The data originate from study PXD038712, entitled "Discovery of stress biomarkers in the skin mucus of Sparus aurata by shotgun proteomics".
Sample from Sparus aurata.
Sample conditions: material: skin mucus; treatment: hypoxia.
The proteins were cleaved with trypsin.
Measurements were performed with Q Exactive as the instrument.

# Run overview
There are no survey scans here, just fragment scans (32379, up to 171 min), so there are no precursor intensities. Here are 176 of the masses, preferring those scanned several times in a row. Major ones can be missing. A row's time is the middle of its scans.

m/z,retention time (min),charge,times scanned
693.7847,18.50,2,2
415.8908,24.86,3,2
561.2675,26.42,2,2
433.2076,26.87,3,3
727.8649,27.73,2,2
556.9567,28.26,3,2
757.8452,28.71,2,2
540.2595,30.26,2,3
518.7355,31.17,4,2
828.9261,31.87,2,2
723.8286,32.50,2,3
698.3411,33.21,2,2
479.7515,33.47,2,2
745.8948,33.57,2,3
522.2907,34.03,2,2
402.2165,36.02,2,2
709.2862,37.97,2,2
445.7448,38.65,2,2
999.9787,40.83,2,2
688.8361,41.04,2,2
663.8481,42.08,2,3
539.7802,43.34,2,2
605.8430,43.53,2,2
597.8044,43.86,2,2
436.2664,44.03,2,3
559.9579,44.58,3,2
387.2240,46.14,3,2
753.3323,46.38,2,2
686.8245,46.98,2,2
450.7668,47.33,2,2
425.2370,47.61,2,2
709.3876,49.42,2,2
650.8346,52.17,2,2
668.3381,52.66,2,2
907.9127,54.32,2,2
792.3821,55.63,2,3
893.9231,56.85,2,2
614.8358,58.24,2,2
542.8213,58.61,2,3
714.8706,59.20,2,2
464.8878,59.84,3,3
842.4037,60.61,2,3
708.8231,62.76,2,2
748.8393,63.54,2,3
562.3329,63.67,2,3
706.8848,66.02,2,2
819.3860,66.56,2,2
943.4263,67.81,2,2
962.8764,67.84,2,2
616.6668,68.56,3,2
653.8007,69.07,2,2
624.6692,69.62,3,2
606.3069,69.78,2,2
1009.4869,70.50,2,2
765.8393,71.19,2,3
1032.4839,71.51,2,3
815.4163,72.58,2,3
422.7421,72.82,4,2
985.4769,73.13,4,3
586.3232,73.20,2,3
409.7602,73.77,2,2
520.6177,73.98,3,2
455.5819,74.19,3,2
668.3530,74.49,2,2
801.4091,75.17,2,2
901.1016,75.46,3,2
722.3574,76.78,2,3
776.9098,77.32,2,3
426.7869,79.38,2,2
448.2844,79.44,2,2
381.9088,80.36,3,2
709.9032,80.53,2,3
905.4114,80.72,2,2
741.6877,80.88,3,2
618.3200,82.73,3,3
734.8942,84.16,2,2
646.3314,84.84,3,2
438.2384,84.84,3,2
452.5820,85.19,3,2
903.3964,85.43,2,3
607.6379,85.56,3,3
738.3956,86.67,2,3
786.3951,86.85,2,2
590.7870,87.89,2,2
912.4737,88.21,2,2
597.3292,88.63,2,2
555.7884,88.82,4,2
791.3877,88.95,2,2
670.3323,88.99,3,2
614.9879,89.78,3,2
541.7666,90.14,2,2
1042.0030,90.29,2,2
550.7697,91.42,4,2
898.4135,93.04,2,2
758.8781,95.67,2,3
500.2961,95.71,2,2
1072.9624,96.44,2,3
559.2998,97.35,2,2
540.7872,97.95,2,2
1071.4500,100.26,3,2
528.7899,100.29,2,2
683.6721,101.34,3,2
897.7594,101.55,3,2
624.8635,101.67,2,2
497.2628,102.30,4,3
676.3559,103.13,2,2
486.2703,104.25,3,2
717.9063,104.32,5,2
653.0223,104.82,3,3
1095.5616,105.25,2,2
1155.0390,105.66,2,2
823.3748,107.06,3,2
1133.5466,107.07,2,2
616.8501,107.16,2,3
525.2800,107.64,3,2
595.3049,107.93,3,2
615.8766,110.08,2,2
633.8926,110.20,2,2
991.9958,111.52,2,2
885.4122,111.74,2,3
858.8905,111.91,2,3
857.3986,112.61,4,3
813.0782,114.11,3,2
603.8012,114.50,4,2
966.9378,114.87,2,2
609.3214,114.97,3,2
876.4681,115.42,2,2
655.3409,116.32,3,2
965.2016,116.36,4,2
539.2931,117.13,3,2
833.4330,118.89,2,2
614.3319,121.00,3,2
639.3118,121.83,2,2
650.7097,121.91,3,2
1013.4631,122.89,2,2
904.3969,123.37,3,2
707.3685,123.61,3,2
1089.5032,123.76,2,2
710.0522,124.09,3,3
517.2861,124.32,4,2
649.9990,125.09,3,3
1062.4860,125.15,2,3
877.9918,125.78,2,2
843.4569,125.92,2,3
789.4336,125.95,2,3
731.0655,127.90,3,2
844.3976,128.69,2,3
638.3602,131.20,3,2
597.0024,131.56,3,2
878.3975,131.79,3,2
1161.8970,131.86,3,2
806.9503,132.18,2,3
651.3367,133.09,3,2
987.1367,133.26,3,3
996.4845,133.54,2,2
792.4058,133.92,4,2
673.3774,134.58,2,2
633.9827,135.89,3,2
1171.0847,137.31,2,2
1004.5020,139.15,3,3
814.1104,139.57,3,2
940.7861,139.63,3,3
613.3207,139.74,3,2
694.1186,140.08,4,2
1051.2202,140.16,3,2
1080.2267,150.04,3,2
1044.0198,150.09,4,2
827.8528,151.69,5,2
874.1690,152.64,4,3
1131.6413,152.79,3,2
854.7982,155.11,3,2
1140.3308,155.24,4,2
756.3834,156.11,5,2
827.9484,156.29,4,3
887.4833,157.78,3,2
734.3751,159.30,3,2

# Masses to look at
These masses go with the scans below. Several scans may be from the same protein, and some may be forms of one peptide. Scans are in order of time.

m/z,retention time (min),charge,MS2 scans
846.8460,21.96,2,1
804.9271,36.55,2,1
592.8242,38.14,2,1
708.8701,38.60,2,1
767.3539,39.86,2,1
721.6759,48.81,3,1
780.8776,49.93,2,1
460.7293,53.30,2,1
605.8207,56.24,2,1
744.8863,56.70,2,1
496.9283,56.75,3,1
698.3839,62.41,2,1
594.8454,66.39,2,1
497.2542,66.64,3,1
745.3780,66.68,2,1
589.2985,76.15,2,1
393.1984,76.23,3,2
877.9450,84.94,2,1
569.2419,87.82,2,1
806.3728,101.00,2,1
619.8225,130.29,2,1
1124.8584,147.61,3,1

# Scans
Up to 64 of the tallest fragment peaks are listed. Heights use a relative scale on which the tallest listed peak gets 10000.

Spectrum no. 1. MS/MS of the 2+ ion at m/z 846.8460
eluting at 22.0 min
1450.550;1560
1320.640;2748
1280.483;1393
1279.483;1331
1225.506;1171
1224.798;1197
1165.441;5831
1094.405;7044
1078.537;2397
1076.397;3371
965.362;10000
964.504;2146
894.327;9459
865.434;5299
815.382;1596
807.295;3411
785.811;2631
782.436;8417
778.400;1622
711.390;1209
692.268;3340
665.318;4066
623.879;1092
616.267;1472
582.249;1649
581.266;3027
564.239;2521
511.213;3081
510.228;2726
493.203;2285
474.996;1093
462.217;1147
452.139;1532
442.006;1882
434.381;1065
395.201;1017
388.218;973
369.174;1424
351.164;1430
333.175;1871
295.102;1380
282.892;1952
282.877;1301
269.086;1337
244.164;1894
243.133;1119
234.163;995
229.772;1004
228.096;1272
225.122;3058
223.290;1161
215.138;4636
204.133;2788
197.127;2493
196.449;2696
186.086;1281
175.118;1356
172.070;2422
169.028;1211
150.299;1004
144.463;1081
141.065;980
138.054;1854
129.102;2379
Possible peptides: {"ELGNNAEASDDDEEGK": "confident, 99%"}
From: Syntaxin 4 (STX4, A0A671WTD1)
Fragment annotation: 204.13 (y2); 333.18 (y3); 462.22 (y4); 692.27 (y6); 807.30 (y7); 894.33 (y8); 965.36 (y9); 1094.41 (y10); 1165.44 (y11); 1279.48 (y12); 1450.55 (y14); 243.13 (b2); 129.10 (y1-H2O); 1076.40 (y10-H2O); 225.12 (b2-H2O); 510.23 (b5-H2O); 511.21 (b5-NH3); 581.27 (b6-H2O); 582.25 (b6-NH3); 215.14 (a2); 172.07 (GN internal); 186.09 (NA internal); 1280.48 (y12 isotope)

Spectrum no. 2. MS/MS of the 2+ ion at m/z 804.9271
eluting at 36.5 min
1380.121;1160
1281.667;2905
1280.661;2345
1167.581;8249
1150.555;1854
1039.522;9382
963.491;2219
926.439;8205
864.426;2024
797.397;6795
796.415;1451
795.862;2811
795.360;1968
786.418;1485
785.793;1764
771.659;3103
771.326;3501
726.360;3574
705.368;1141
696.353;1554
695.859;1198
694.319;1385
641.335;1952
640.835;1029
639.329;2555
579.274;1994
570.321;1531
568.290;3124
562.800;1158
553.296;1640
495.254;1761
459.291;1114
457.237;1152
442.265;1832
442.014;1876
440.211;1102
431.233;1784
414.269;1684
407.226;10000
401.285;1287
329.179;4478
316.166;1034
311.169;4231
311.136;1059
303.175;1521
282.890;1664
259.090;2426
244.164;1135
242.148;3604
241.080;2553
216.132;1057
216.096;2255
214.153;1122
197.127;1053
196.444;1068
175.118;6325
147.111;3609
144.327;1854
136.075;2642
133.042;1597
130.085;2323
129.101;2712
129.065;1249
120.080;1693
Possible peptides: {"LSQLQLEASAHQQR": "confident, 99%"}
From: peptidylprolyl isomerase (FKBP15, A0A671YV90)
Fragment annotation: 175.12 (y1); 303.18 (y2); 431.23 (y3); 568.29 (y4); 639.33 (y5); 726.36 (y6); 797.40 (y7); 926.44 (y8); 1039.52 (y9); 1167.58 (y10); 1280.66 (y11); 640.84 (y11++); 329.18 (b3); 442.27 (b4); 570.32 (b5); 1150.56 (y10-NH3); 695.86 (y12-H2O++); 696.35 (y12-NH3++); 311.17 (b3-H2O); 553.30 (b5-NH3); 414.27 (a4); 796.42 (p-NH3++); 214.15 (QL-CO internal); 216.10 (SQ internal); 242.15 (QL internal); 457.24 (SQLQ internal); 1281.67 (y11 isotope)

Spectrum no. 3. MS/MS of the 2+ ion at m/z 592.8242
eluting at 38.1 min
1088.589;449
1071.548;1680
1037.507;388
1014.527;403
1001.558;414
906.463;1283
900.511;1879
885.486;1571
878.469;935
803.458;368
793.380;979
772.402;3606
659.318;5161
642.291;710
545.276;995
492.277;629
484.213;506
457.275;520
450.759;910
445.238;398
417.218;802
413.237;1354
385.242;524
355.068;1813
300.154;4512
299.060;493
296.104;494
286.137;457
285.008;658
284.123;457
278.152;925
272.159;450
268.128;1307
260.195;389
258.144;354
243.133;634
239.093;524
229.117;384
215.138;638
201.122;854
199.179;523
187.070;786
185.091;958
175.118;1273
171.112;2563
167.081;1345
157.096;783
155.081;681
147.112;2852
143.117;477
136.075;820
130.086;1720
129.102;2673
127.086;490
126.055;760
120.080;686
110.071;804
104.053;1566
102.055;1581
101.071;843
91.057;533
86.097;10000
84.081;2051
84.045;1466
Possible peptides: {"IGELINQNQR": "confident, 99%"}
From: peptidylprolyl isomerase (FKBP15, A0A671YV90)
Fragment annotation: 175.12 (y1); 417.22 (y3); 545.28 (y4); 659.32 (y5); 772.40 (y6); 885.49 (y7); 1014.53 (y8); 1071.55 (y9); 171.11 (b2); 300.15 (b3); 413.24 (b4); 642.29 (y5-NH3); 143.12 (a2); 272.16 (a3); 385.24 (a4); 187.07 (GE internal); 215.14 (EL-CO internal); 243.13 (EL internal); 84.05 (imm E-H2O); 86.10 (imm L/I); 101.07 (imm Q); 102.06 (imm E)

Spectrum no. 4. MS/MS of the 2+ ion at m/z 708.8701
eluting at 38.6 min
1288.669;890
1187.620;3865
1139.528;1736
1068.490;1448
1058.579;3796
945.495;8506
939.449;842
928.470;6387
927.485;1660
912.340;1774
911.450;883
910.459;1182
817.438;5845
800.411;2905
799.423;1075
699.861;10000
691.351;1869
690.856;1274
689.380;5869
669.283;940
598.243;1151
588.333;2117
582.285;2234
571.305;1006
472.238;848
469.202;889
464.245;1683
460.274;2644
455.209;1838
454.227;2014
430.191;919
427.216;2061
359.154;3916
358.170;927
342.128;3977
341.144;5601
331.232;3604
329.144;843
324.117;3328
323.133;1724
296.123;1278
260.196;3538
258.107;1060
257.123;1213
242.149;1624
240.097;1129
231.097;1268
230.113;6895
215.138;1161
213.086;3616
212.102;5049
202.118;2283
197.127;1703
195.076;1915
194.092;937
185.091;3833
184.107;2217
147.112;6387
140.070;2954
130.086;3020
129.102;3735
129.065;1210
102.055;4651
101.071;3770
Possible peptides: {"QTEIQQTQEALK": "confident, 99%"}
From: Uncharacterized LOC115592673 (LOC115592673, A0A671VE07)
Fragment annotation: 147.11 (y1); 260.20 (y2); 331.23 (y3); 460.27 (y4); 588.33 (y5); 689.38 (y6); 817.44 (y7); 945.50 (y8); 1058.58 (y9); 1187.62 (y10); 1288.67 (y11); 230.11 (b2); 359.15 (b3); 472.24 (b4); 129.10 (y1-H2O); 130.09 (y1-NH3); 571.31 (y5-NH3); 799.42 (y7-H2O); 800.41 (y7-NH3); 927.49 (y8-H2O); 928.47 (y8-NH3); 464.25 (y8-H2O++); 212.10 (b2-H2O); 213.09 (b2-NH3); 341.14 (b3-H2O); 342.13 (b3-NH3); 454.23 (b4-H2O); 455.21 (b4-NH3); 582.29 (b5-H2O); 939.45 (b8-H2O); 1068.49 (b9-H2O); 1139.53 (b10-H2O); 101.07 (a1); 202.12 (a2); 699.86 (p-H2O++); 231.10 (TE internal); 240.10 (QE-H2O internal); 242.15 (IQ internal); 257.12 (QQ internal); 258.11 (QE internal); 329.14 (QEA internal); 358.17 (QQT internal); 430.19 (TQEA internal); 102.06 (imm E)

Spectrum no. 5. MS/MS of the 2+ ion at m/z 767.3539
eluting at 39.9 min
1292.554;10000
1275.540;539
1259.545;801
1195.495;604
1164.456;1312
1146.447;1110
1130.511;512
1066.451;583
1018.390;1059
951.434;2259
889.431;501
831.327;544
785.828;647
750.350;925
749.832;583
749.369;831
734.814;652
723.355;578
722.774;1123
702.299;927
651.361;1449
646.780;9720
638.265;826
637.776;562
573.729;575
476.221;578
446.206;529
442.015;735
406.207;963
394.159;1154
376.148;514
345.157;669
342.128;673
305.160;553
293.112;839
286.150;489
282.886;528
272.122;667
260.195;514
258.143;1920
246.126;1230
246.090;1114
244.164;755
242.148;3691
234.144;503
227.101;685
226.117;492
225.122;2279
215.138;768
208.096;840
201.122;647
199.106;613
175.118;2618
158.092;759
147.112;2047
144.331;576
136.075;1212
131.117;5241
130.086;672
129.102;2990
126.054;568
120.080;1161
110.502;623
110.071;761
Possible peptides: {"LQPEDMREMEQK": "confident, 99%"}
From: Dynein light intermediate chain (DYNC1LI2, A0A671TMC1)
Fragment annotation: 147.11 (y1); 951.43 (y7); 476.22 (y7++); 1066.45 (y8); 1195.50 (y9); 1292.55 (y10); 646.78 (y10++); 242.15 (b2); 129.10 (y1-H2O); 130.09 (y1-NH3); 258.14 (y2-NH3); 637.78 (y10-H2O++); 638.27 (y10-NH3++); 702.30 (y11-NH3++); 225.12 (b2-NH3); 199.11 (PE-CO internal); 226.12 (QP internal); 227.10 (PE internal); 286.15 (RE internal); 342.13 (PED internal)

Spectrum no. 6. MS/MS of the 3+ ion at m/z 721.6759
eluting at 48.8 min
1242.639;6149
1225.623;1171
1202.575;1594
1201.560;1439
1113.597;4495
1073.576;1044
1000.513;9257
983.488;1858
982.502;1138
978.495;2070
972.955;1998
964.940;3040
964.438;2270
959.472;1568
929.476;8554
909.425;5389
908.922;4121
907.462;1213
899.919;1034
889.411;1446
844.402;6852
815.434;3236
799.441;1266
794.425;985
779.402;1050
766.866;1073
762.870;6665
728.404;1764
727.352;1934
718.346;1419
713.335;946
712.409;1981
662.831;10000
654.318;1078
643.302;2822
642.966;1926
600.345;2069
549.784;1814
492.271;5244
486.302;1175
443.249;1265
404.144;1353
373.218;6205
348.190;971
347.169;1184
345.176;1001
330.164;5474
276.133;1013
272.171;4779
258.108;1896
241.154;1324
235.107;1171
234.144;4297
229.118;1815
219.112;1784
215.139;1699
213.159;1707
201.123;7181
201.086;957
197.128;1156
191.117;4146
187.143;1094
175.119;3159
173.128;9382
Possible peptides: {"AFQEYAEPEDATPASPQRR": "confident, 99%"}
From: Dynein light intermediate chain (DYNC1LI2, A0A671TMC1)
Fragment annotation: 175.12 (y1); 492.27 (y9++); 549.78 (y10++); 662.83 (y12++); 727.35 (y13++); 762.87 (y14++); 844.40 (y15++); 908.92 (y16++); 972.96 (y17++); 219.11 (b2); 347.17 (b3); 794.43 (y7-NH3); 654.32 (y12-NH3++); 718.35 (y13-H2O++); 899.92 (y16-H2O++); 964.44 (y17-NH3++); 191.12 (a2); 909.43 (y16++ isotope); 964.94 (y17-NH3++ isotope)

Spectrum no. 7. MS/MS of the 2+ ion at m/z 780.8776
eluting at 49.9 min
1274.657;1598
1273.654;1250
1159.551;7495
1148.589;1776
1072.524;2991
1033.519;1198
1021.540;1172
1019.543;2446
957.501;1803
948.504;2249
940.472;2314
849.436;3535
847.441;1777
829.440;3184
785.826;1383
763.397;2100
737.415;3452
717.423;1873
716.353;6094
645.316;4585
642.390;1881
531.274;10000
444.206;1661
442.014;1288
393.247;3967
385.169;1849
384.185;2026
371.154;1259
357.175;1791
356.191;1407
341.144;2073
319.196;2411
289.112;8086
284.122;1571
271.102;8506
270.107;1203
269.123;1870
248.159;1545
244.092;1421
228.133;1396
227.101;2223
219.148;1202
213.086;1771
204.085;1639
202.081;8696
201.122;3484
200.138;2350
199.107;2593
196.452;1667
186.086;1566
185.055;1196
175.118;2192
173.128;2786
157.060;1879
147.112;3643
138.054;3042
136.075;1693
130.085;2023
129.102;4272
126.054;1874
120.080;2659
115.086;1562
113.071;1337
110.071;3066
Possible peptides: {"SNSLSDQLANPDATK": "confident, 99%"}
From: peptidylprolyl isomerase (FKBP15, A0A671YV90)
Fragment annotation: 147.11 (y1); 248.16 (y2); 319.20 (y3); 531.27 (y5); 645.32 (y6); 716.35 (y7); 829.44 (y8); 957.50 (y9); 1072.52 (y10); 1159.55 (y11); 202.08 (b2); 289.11 (b3); 129.10 (y1-H2O); 130.09 (y1-NH3); 940.47 (y9-NH3); 185.06 (b2-NH3); 271.10 (b3-H2O); 384.19 (b4-H2O); 385.17 (b4-NH3); 173.13 (SL-CO internal); 186.09 (AN internal); 201.12 (SL internal); 213.09 (PD internal); 244.09 (DQ internal); 284.12 (PDA internal); 357.18 (DQL internal); 444.21 (LSDQ internal)

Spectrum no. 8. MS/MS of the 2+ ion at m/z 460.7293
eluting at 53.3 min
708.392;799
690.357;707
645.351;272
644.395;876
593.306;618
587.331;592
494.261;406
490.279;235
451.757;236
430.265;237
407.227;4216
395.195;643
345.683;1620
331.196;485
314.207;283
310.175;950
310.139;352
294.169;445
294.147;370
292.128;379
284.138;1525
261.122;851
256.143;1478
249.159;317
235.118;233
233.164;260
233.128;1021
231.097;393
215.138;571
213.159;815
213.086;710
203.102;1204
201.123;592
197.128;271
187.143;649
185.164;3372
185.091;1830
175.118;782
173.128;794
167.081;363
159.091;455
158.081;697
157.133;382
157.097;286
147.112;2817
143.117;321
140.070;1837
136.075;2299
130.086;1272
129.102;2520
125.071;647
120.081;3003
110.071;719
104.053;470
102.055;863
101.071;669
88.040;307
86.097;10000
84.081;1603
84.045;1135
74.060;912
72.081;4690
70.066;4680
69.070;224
Possible peptides: {"ETPWPYK": "confident, 99%"}
From: HD domain-containing protein (LOC115585098, A0A671W5L0)
Fragment annotation: 147.11 (y1); 310.18 (y2); 407.23 (y3); 593.31 (y4); 690.36 (y5); 345.68 (y5++); 231.10 (b2); 129.10 (y1-H2O); 130.09 (y1-NH3); 213.09 (b2-H2O); 310.14 (b3-H2O); 102.06 (a1); 203.10 (a2); 70.07 (imm P); 74.06 (imm T); 84.05 (imm E-H2O); 84.08 (imm K-NH3); 136.08 (imm Y); 159.09 (imm W)

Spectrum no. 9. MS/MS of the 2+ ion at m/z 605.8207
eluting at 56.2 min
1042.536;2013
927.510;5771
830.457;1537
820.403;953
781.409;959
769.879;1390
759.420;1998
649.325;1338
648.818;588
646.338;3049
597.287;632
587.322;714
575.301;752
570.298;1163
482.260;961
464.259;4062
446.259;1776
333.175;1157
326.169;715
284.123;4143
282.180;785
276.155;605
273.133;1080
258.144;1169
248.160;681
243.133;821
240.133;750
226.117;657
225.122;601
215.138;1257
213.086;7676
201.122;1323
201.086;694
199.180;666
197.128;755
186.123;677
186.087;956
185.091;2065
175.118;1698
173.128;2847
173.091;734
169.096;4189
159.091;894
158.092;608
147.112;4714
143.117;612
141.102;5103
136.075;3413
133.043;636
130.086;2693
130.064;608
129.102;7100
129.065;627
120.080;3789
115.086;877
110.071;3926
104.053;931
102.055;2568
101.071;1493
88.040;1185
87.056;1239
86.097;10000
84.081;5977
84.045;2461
Possible peptides: {"APDPAIAEIGEK": "confident, 99%"}
From: NUBP iron-sulfur cluster assembly factor 1, cytosolic (NUBP1, A0A671XUI6)
Fragment annotation: 147.11 (y1); 276.16 (y2); 333.18 (y3); 446.26 (y4); 575.30 (y5); 646.34 (y6); 759.42 (y7); 830.46 (y8); 927.51 (y9); 464.26 (y9++); 1042.54 (y10); 570.30 (y11++); 169.10 (b2); 284.12 (b3); 129.10 (y1-H2O); 130.09 (y1-NH3); 258.14 (y2-H2O); 141.10 (a2); 173.09 (AE-CO internal); 185.09 (PD-CO internal); 201.09 (AE internal); 213.09 (PD internal); 215.14 (EI-CO internal); 225.12 (EI-H2O internal); 243.13 (EI internal); 282.18 (PAI internal); 482.26 (PAIAE internal); 84.05 (imm E-H2O); 84.08 (imm K-NH3); 86.10 (imm L/I); 88.04 (imm D); 102.06 (imm E)

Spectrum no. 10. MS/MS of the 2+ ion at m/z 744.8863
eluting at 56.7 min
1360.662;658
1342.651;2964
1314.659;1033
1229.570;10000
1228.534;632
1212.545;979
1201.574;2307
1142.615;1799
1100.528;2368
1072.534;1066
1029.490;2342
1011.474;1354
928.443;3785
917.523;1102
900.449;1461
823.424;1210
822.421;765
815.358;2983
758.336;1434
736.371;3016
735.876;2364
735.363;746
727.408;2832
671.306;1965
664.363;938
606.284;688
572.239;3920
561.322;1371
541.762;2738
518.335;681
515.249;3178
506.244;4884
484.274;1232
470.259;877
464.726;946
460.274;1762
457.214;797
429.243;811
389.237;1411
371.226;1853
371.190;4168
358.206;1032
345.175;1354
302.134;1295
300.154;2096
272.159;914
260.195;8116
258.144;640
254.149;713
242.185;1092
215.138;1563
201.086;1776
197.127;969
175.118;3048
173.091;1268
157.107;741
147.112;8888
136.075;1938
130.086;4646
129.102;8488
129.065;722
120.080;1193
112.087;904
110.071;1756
Possible peptides: {"RNGEDVSGLTAELK": "confident, 99%"}
From: Glutathione S-transferase omega (GSTO1, A0A671WJM6)
Fragment annotation: 147.11 (y1); 260.20 (y2); 389.24 (y3); 460.27 (y4); 561.32 (y5); 917.52 (y9); 457.21 (b4); 572.24 (b5); 671.31 (b6); 758.34 (b7); 815.36 (b8); 928.44 (b9); 464.73 (b9++); 1029.49 (b10); 515.25 (b10++); 1100.53 (b11); 1229.57 (b12); 1342.65 (b13); 129.10 (y1-H2O); 130.09 (y1-NH3); 242.19 (y2-H2O); 371.23 (y3-H2O); 1011.47 (b10-H2O); 506.24 (b10-H2O++); 541.76 (b11-H2O++); 1212.55 (b12-NH3); 606.28 (b12-H2O++); 900.45 (a9); 1072.53 (a11); 1201.57 (a12); 1314.66 (a13); 735.88 (p-H2O++); 736.37 (p-NH3++); 173.09 (TA internal); 197.13 (LT-H2O internal); 201.09 (AE internal); 215.14 (LT internal); 254.15 (GLT-H2O internal); 258.14 (SGL internal); 272.16 (GLT internal); 302.13 (DVS internal); 112.09 (imm R-NH3)

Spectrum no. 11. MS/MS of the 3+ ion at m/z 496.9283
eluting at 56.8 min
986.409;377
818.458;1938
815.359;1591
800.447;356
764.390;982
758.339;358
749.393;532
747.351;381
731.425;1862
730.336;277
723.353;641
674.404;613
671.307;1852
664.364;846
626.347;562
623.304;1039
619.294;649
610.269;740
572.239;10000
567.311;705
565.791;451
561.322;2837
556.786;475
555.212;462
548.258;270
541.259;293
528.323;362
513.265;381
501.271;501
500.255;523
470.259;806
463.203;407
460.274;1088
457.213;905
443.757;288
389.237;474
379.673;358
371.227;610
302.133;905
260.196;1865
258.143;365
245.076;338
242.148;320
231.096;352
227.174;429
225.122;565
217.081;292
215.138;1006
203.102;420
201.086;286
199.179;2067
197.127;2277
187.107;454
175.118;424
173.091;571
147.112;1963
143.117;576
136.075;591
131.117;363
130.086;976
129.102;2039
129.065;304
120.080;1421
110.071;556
Same neutral mass as scan 10, in a different charge state and at about the same time. Recurring here: scan 10's b6, b7, b8, y1, y2, y3, y4 and y5.
Possible peptides: {"RNGEDVSGLTAELK": "confident, 99%"}
From: Glutathione S-transferase omega (GSTO1, A0A671WJM6)
Fragment annotation: 147.11 (y1); 260.20 (y2); 389.24 (y3); 460.27 (y4); 561.32 (y5); 674.40 (y6); 731.43 (y7); 818.46 (y8); 457.21 (b4); 572.24 (b5); 671.31 (b6); 758.34 (b7); 379.67 (b7++); 815.36 (b8); 129.10 (y1-H2O); 130.09 (y1-NH3); 371.23 (y3-H2O); 800.45 (y8-H2O); 555.21 (b5-NH3); 173.09 (TA internal); 187.11 (VS internal); 197.13 (LT-H2O internal); 201.09 (AE internal); 215.14 (LT internal); 217.08 (ED-CO internal); 245.08 (ED internal); 258.14 (SGL internal); 302.13 (DVS internal)

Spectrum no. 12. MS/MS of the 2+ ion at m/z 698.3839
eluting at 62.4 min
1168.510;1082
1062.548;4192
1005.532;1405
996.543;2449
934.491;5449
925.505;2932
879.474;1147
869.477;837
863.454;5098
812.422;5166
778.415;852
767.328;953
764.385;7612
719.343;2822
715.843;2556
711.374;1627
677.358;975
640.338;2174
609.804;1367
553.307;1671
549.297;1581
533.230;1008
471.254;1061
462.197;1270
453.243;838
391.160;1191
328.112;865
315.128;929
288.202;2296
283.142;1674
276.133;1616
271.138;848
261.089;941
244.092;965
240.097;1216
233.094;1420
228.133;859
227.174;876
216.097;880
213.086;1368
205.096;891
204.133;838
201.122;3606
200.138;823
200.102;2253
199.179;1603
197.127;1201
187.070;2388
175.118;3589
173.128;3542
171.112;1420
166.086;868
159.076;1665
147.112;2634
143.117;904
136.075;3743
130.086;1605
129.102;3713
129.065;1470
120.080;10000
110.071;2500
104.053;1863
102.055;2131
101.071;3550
Possible peptides: {"SLAQAITASPSPPR": "confident, 99%"}
From: Short chain dehydrogenase/reductase family 39U, member 1 (SDR39U1, A0A671WA17)
Fragment annotation: 175.12 (y1); 553.31 (y5); 640.34 (y6); 711.37 (y7); 812.42 (y8); 925.51 (y9); 996.54 (y10); 201.12 (b2); 471.25 (b5); 453.24 (b5-H2O); 173.13 (a2); 271.14 (AQA internal); 101.07 (imm Q)

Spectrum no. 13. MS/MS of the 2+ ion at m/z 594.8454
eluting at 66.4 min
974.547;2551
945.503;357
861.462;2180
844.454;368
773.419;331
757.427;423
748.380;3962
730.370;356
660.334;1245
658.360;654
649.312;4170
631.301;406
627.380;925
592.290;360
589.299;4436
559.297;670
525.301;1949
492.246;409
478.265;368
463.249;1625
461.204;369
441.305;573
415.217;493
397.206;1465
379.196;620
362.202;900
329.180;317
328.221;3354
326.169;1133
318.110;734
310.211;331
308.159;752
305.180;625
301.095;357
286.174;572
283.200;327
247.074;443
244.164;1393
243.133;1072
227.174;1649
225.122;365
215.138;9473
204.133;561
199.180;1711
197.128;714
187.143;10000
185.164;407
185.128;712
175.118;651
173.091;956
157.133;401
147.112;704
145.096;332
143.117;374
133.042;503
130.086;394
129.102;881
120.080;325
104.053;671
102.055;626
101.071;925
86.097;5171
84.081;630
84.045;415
Possible peptides: {"TILLVGETGTGK": "confident, 99%"}
From: Uncharacterized LOC115592673 (LOC115592673, A0A671VE07)
Fragment annotation: 147.11 (y1); 204.13 (y2); 305.18 (y3); 362.20 (y4); 463.25 (y5); 592.29 (y6); 649.31 (y7); 748.38 (y8); 861.46 (y9); 974.55 (y10); 215.14 (b2); 328.22 (b3); 441.31 (b4); 129.10 (y1-H2O); 130.09 (y1-NH3); 631.30 (y7-H2O); 730.37 (y8-H2O); 197.13 (b2-H2O); 310.21 (b3-H2O); 187.14 (a2); 199.18 (IL-CO internal); 227.17 (IL internal); 84.05 (imm E-H2O); 84.08 (imm K-NH3); 86.10 (imm L/I); 102.06 (imm E)

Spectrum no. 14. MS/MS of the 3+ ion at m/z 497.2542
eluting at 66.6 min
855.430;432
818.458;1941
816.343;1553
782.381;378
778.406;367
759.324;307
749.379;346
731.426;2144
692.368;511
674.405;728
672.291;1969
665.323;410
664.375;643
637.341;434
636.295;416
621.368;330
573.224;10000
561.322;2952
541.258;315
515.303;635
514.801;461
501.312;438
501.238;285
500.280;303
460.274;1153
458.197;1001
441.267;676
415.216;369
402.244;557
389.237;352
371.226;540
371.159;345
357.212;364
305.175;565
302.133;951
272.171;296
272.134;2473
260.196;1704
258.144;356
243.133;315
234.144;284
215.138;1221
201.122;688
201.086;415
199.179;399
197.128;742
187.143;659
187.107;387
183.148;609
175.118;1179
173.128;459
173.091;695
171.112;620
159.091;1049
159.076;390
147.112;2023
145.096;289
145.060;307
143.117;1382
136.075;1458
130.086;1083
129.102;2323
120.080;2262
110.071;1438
Compared with scan 11, the neutral mass is about 0.98 Da heavier. The peaks in common include scan 11's y1, y2, y3, y4, y5, y6, y7 and y8. Moved by the same mass: that scan's b4 to 458.20, b5 to 573.22, b6 to 672.29, b7 to 759.32, b8 to 816.34.
Possible peptides: {"RN(deam)GEDVSGLTAELK": "fairly confident, 90%"}
From: Glutathione S-transferase omega (GSTO1, A0A671WJM6)
Fragment annotation: 147.11 (y1); 260.20 (y2); 389.24 (y3); 460.27 (y4); 561.32 (y5); 674.41 (y6); 731.43 (y7); 818.46 (y8); 272.13 (b2); 458.20 (b4); 573.22 (b5); 672.29 (b6); 759.32 (b7); 816.34 (b8); 129.10 (y1-H2O); 130.09 (y1-NH3); 371.23 (y3-H2O); 357.21 (y7-H2O++); 371.16 (b7-H2O++); 143.12 (GL-CO internal); 145.06 (SG internal); 145.10 (TA-CO internal); 171.11 (GL internal); 173.09 (TA internal); 187.11 (VS internal); 187.14 (LT-CO internal); 197.13 (LT-H2O internal); 201.09 (AE internal); 215.14 (LT internal); 243.13 (EL internal); 258.14 (SGL internal); 302.13 (DVS internal); 415.22 (LTAE internal)

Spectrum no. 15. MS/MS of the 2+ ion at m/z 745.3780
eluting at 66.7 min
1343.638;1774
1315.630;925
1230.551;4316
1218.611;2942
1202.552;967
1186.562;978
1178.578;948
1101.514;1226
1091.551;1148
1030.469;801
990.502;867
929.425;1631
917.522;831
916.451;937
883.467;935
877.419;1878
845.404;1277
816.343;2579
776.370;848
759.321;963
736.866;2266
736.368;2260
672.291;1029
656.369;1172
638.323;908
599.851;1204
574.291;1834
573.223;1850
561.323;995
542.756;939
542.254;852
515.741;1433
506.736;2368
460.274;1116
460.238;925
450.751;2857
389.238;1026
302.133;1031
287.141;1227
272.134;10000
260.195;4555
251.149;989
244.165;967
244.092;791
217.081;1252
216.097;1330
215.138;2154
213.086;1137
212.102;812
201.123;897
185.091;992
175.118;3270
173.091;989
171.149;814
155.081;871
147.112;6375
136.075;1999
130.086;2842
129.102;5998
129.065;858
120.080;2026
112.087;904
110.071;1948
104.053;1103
The same neutral mass as scan 14, at another charge and at about the same time. Recurring here: that scan's b6, b7, b8, y1, y2, y3, y4 and y5.
Possible peptides: {"RN(deam)GEDVSGLTAELK": "confident, 99%"}
From: Glutathione S-transferase omega (GSTO1, A0A671WJM6)
Fragment annotation: 147.11 (y1); 260.20 (y2); 389.24 (y3); 460.27 (y4); 561.32 (y5); 917.52 (y9); 1218.61 (y12); 272.13 (b2); 573.22 (b5); 672.29 (b6); 759.32 (b7); 816.34 (b8); 929.43 (b9); 1030.47 (b10); 515.74 (b10++); 1101.51 (b11); 1230.55 (b12); 1343.64 (b13); 129.10 (y1-H2O); 130.09 (y1-NH3); 450.75 (y9-NH3++); 1315.63 (y13-H2O); 506.74 (b10-H2O++); 542.25 (b11-H2O++); 1202.55 (a12); 736.37 (p-H2O++); 736.87 (p-NH3++); 155.08 (TA-H2O internal); 173.09 (TA internal); 215.14 (LT internal); 302.13 (DVS internal); 112.09 (imm R-NH3); 542.76 (b11-H2O++ isotope)

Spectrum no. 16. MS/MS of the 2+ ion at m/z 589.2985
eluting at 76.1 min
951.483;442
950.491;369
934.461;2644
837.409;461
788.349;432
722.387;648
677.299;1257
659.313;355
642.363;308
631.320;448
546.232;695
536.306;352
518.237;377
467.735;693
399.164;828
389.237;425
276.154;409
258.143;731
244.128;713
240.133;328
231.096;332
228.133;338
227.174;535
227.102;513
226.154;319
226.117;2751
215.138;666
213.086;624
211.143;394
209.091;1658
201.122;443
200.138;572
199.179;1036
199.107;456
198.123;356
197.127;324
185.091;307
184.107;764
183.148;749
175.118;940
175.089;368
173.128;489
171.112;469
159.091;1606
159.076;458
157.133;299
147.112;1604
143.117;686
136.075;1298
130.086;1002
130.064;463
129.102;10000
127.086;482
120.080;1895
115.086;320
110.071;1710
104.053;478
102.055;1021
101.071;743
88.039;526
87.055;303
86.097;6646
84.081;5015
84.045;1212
Possible peptides: {"DKPDWFLEK": "confident, 99%"}
From: Glutathione S-transferase omega (GSTO1, A0A671WJM6)
Fragment annotation: 147.11 (y1); 276.15 (y2); 389.24 (y3); 536.31 (y4); 722.39 (y5); 837.41 (y6); 934.46 (y7); 467.74 (y7++); 244.13 (b2); 129.10 (y1-H2O); 130.09 (y1-NH3); 258.14 (y2-H2O); 226.12 (b2-H2O); 227.10 (b2-NH3); 88.04 (a1); 399.16 (PDW internal); 546.23 (PDWF internal); 659.31 (PDWFL internal); 84.05 (imm E-H2O); 84.08 (imm K-NH3); 86.10 (imm L/I); 102.06 (imm E); 120.08 (imm F); 159.09 (imm W)

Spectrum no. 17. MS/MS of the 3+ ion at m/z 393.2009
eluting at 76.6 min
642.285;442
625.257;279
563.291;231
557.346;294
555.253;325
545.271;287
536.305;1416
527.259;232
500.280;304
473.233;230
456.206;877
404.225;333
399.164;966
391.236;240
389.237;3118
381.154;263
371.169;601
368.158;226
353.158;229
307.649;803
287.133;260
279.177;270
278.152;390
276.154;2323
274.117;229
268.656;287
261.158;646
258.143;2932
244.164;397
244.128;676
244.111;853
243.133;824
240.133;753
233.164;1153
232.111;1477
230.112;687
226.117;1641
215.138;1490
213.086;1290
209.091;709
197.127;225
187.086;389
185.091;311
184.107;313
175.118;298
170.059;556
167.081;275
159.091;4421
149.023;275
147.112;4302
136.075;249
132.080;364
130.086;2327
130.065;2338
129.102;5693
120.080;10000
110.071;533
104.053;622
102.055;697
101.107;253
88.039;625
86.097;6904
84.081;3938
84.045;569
The same neutral mass as scan 16, in a different charge state and at about the same time. Recurring here: scan 16's b2, y1, y2, y3 and y4.
Possible peptides: {"DKPDWFLEK": "confident, 99%"}
From: Glutathione S-transferase omega (GSTO1, A0A671WJM6)
Fragment annotation: 147.11 (y1); 276.15 (y2); 389.24 (y3); 536.31 (y4); 268.66 (y4++); 244.13 (b2); 456.21 (b4); 642.29 (b5); 129.10 (y1-H2O); 130.09 (y1-NH3); 258.14 (y2-H2O); 226.12 (b2-H2O); 625.26 (b5-NH3); 88.04 (a1); 185.09 (PD-CO internal); 213.09 (PD internal); 215.14 (LE-CO internal); 233.16 (FL-CO internal); 243.13 (LE internal); 261.16 (FL internal); 399.16 (PDW internal); 527.26 (KPDW internal); 84.05 (imm E-H2O); 84.08 (imm K-NH3); 86.10 (imm L/I); 101.11 (imm K); 102.06 (imm E); 120.08 (imm F); 159.09 (imm W)

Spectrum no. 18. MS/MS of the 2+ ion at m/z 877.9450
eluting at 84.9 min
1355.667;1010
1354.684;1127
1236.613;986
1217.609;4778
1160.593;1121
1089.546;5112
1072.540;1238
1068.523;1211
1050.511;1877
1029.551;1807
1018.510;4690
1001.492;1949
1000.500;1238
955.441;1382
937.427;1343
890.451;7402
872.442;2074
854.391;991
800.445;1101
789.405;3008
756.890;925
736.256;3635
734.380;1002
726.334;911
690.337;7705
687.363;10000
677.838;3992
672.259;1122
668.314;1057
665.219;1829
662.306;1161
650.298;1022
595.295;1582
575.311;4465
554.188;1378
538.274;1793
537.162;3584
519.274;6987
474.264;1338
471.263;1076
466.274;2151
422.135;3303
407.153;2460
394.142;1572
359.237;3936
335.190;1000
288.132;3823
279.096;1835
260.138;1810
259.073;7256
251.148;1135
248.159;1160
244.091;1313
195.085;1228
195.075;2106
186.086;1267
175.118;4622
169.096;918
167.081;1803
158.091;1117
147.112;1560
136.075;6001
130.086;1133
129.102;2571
Possible peptides: {"TWLHGMGATIPAPSSTK": "confident, 99%"}
From: ST13 Hsp70 interacting protein (st13, A0A671VZB6)
Fragment annotation: 147.11 (y1); 248.16 (y2); 335.19 (y3); 519.27 (y5); 687.36 (y7); 800.45 (y8); 1029.55 (y11); 1160.59 (y12); 1217.61 (y13); 677.84 (y14++); 734.38 (y15++); 288.13 (b2); 538.27 (b4); 595.30 (b5); 726.33 (b6); 854.39 (b8); 955.44 (b9); 1068.52 (b10); 1236.61 (b12); 129.10 (y1-H2O); 130.09 (y1-NH3); 937.43 (b9-H2O); 1050.51 (b10-H2O); 260.14 (a2)

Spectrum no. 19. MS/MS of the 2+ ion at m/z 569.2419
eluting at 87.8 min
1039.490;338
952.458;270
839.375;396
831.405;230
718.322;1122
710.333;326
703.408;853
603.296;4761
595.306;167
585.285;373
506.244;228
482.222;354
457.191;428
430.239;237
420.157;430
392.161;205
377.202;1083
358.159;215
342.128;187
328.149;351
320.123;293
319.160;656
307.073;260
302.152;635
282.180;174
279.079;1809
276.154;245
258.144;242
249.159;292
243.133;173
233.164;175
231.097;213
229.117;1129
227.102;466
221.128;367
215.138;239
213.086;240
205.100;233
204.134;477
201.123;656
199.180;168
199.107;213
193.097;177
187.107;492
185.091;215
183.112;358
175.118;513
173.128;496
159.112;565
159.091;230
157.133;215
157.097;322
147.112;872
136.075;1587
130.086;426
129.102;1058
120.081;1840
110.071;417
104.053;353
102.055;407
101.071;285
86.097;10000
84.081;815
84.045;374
Possible peptides: none found

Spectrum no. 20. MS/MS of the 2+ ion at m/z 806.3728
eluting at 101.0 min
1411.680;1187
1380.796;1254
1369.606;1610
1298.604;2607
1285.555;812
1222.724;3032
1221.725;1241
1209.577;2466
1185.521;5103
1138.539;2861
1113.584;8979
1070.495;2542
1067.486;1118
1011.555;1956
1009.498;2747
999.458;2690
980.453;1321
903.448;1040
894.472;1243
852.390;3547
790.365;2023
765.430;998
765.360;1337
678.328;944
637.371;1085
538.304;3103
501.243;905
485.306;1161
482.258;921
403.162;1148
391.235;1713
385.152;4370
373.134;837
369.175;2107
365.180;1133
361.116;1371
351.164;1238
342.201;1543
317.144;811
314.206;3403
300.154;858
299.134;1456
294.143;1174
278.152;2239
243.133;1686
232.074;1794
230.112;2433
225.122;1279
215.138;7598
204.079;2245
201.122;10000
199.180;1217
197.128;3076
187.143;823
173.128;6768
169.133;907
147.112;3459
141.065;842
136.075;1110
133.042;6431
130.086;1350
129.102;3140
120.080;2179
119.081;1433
Possible peptides: {"EIC(cam)AEDEQVFLMK": "confident, 99%"}
From: Dynein light intermediate chain (DYNC1LI2, A0A671TMC1)
Fragment annotation: 147.11 (y1); 278.15 (y2); 391.24 (y3); 538.30 (y4); 637.37 (y5); 765.43 (y6); 894.47 (y7); 1009.50 (y8); 1138.54 (y9); 1209.58 (y10); 1369.61 (y11); 243.13 (b2); 403.16 (b3); 129.10 (y1-H2O); 130.09 (y1-NH3); 225.12 (b2-H2O); 385.15 (b3-H2O); 215.14 (a2); 361.12 (C(cam)AE internal); 373.13 (DEQ internal); 120.08 (imm F); 133.04 (imm C(cam))
Looks chimeric with: TVILDAFSSSSEEVK [z=2] - 201.12 (b2); 314.21 (b3); 678.33 (y6); 765.36 (y7); 852.39 (y8); 999.46 (y9); 1070.50 (y10); 1185.52 (y11); 1298.60 (y12); 1411.68 (y13)

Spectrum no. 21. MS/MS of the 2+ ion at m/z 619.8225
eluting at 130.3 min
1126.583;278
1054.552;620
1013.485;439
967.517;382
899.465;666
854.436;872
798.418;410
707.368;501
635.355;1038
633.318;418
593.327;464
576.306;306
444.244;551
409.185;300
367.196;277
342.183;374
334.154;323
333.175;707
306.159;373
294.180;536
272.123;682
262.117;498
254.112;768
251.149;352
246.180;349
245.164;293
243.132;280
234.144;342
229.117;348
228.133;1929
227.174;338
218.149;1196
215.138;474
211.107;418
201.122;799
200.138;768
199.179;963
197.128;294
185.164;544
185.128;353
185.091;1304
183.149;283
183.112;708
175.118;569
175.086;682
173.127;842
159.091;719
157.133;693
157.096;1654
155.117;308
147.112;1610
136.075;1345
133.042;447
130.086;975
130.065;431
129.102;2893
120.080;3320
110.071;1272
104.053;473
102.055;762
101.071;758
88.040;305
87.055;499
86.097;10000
Possible peptides: {"SPSLFNFIDAK": "confident, 99%"}
From: THO complex 1 (THOC1, A0A671XYG0)
Fragment annotation: 147.11 (y1); 218.15 (y2); 333.18 (y3); 593.33 (y5); 707.37 (y6); 854.44 (y7); 967.52 (y8); 1054.55 (y9); 576.31 (y10++); 185.09 (b2); 272.12 (b3); 129.10 (y1-H2O); 130.09 (y1-NH3); 200.14 (y2-H2O); 201.12 (y2-NH3); 254.11 (b3-H2O); 367.20 (b4-H2O); 157.10 (a2); 229.12 (ID internal); 262.12 (FN internal); 409.19 (FNF internal); 86.10 (imm L/I); 87.06 (imm N); 88.04 (imm D); 120.08 (imm F)
Looks chimeric with: LNITYPMLFK [z=2] - 228.13 (b2); 294.18 (y2); 635.36 (y5); 798.42 (y6); 899.47 (y7); 1126.58 (y9)

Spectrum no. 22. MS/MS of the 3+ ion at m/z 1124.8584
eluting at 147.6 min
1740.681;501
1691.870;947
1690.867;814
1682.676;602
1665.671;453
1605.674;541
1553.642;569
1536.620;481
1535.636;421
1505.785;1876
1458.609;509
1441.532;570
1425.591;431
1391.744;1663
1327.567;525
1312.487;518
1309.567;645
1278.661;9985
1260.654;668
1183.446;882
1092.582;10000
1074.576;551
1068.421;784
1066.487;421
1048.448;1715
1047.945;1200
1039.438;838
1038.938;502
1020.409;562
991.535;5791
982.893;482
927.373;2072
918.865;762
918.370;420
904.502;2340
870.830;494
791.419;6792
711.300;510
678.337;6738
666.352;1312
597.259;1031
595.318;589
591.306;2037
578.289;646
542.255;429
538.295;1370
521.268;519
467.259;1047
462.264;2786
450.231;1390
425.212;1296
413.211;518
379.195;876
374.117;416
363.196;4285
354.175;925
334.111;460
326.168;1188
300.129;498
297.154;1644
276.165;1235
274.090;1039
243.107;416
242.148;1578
Possible peptides: {"QLPGAAGAGDNNNEDEEGQNLWTSILSEVSTR": "confident, 99%"}
From: Dynein light intermediate chain (DYNC1LI2, A0A671TMC1)
Fragment annotation: 276.17 (y2); 363.20 (y3); 462.26 (y4); 591.31 (y5); 678.34 (y6); 791.42 (y7); 904.50 (y8); 991.54 (y9); 1092.58 (y10); 1278.66 (y11); 1391.74 (y12); 1505.79 (y13); 1690.87 (y15); 242.15 (b2); 467.26 (b5); 538.30 (b6); 595.32 (b7); 666.35 (b8); 1066.49 (b12); 1309.57 (b14); 1553.64 (b16); 1682.68 (b17); 1074.58 (y10-H2O); 1260.65 (y11-H2O); 379.20 (b4-NH3); 450.23 (b5-NH3); 521.27 (b6-NH3); 578.29 (b7-NH3); 1535.64 (b16-H2O); 1536.62 (b16-NH3); 243.11 (QN internal); 297.15 (PGAA internal); 300.13 (GQN internal); 354.18 (PGAAG internal); 374.12 (EDE internal); 413.21 (GQNL internal); 425.21 (PGAAGA internal); 1691.87 (y15 isotope)

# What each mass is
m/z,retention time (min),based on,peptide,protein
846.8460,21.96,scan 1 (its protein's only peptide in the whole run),ELGNNAEASDDDEEGK,STX4 (rests on one peptide)
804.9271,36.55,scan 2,LSQLQLEASAHQQR,FKBP15
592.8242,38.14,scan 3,IGELINQNQR,FKBP15
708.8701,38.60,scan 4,QTEIQQTQEALK,Uncharacterized LOC115592673 (A0A671VE07)
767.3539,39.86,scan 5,LQPEDMREMEQK,DYNC1LI2
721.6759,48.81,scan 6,AFQEYAEPEDATPASPQRR,DYNC1LI2
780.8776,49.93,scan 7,SNSLSDQLANPDATK,FKBP15
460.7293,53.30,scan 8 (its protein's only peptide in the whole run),ETPWPYK,HD domain-containing protein (A0A671W5L0) (rests on one peptide)
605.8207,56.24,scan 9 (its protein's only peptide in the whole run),APDPAIAEIGEK,NUBP1 (rests on one peptide)
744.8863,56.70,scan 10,RNGEDVSGLTAELK,GSTO1
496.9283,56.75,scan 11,RNGEDVSGLTAELK,GSTO1
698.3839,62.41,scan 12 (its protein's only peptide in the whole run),SLAQAITASPSPPR,SDR39U1 (rests on one peptide)
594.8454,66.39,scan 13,TILLVGETGTGK,Uncharacterized LOC115592673 (A0A671VE07)
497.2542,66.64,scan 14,RN(deam)GEDVSGLTAELK,GSTO1
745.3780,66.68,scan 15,RN(deam)GEDVSGLTAELK,GSTO1
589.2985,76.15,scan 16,DKPDWFLEK,GSTO1
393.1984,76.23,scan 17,DKPDWFLEK,GSTO1
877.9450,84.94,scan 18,TWLHGMGATIPAPSSTK,st13
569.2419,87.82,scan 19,not assigned,-
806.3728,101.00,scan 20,EIC(cam)AEDEQVFLMK,DYNC1LI2
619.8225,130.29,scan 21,SPSLFNFIDAK,THOC1
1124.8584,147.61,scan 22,QLPGAAGAGDNNNEDEEGQNLWTSILSEVSTR,DYNC1LI2

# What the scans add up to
- Scans 2, 3 and 7: 3 peptides of peptidylprolyl isomerase (FKBP15, A0A671YV90). These scans cover residues 446-460, 677-686 and 745-758 of its 1329 residues.
- Scans 4 and 13: 2 peptides of Uncharacterized LOC115592673 (LOC115592673, A0A671VE07). These scans cover residues 92-103 and 344-355 of its 567 residues.
- Scans 5, 6, 20 and 22: 4 peptides of Dynein light intermediate chain (DYNC1LI2, A0A671TMC1). These scans cover residues 8-39, 158-169, 173-191 and 344-356 of its 494 residues.
- Scans 10, 11, 14, 15, 16 and 17: 2 peptides of Glutathione S-transferase omega (GSTO1, A0A671WJM6). These scans cover residues 56-64 and 133-146 of its 239 residues.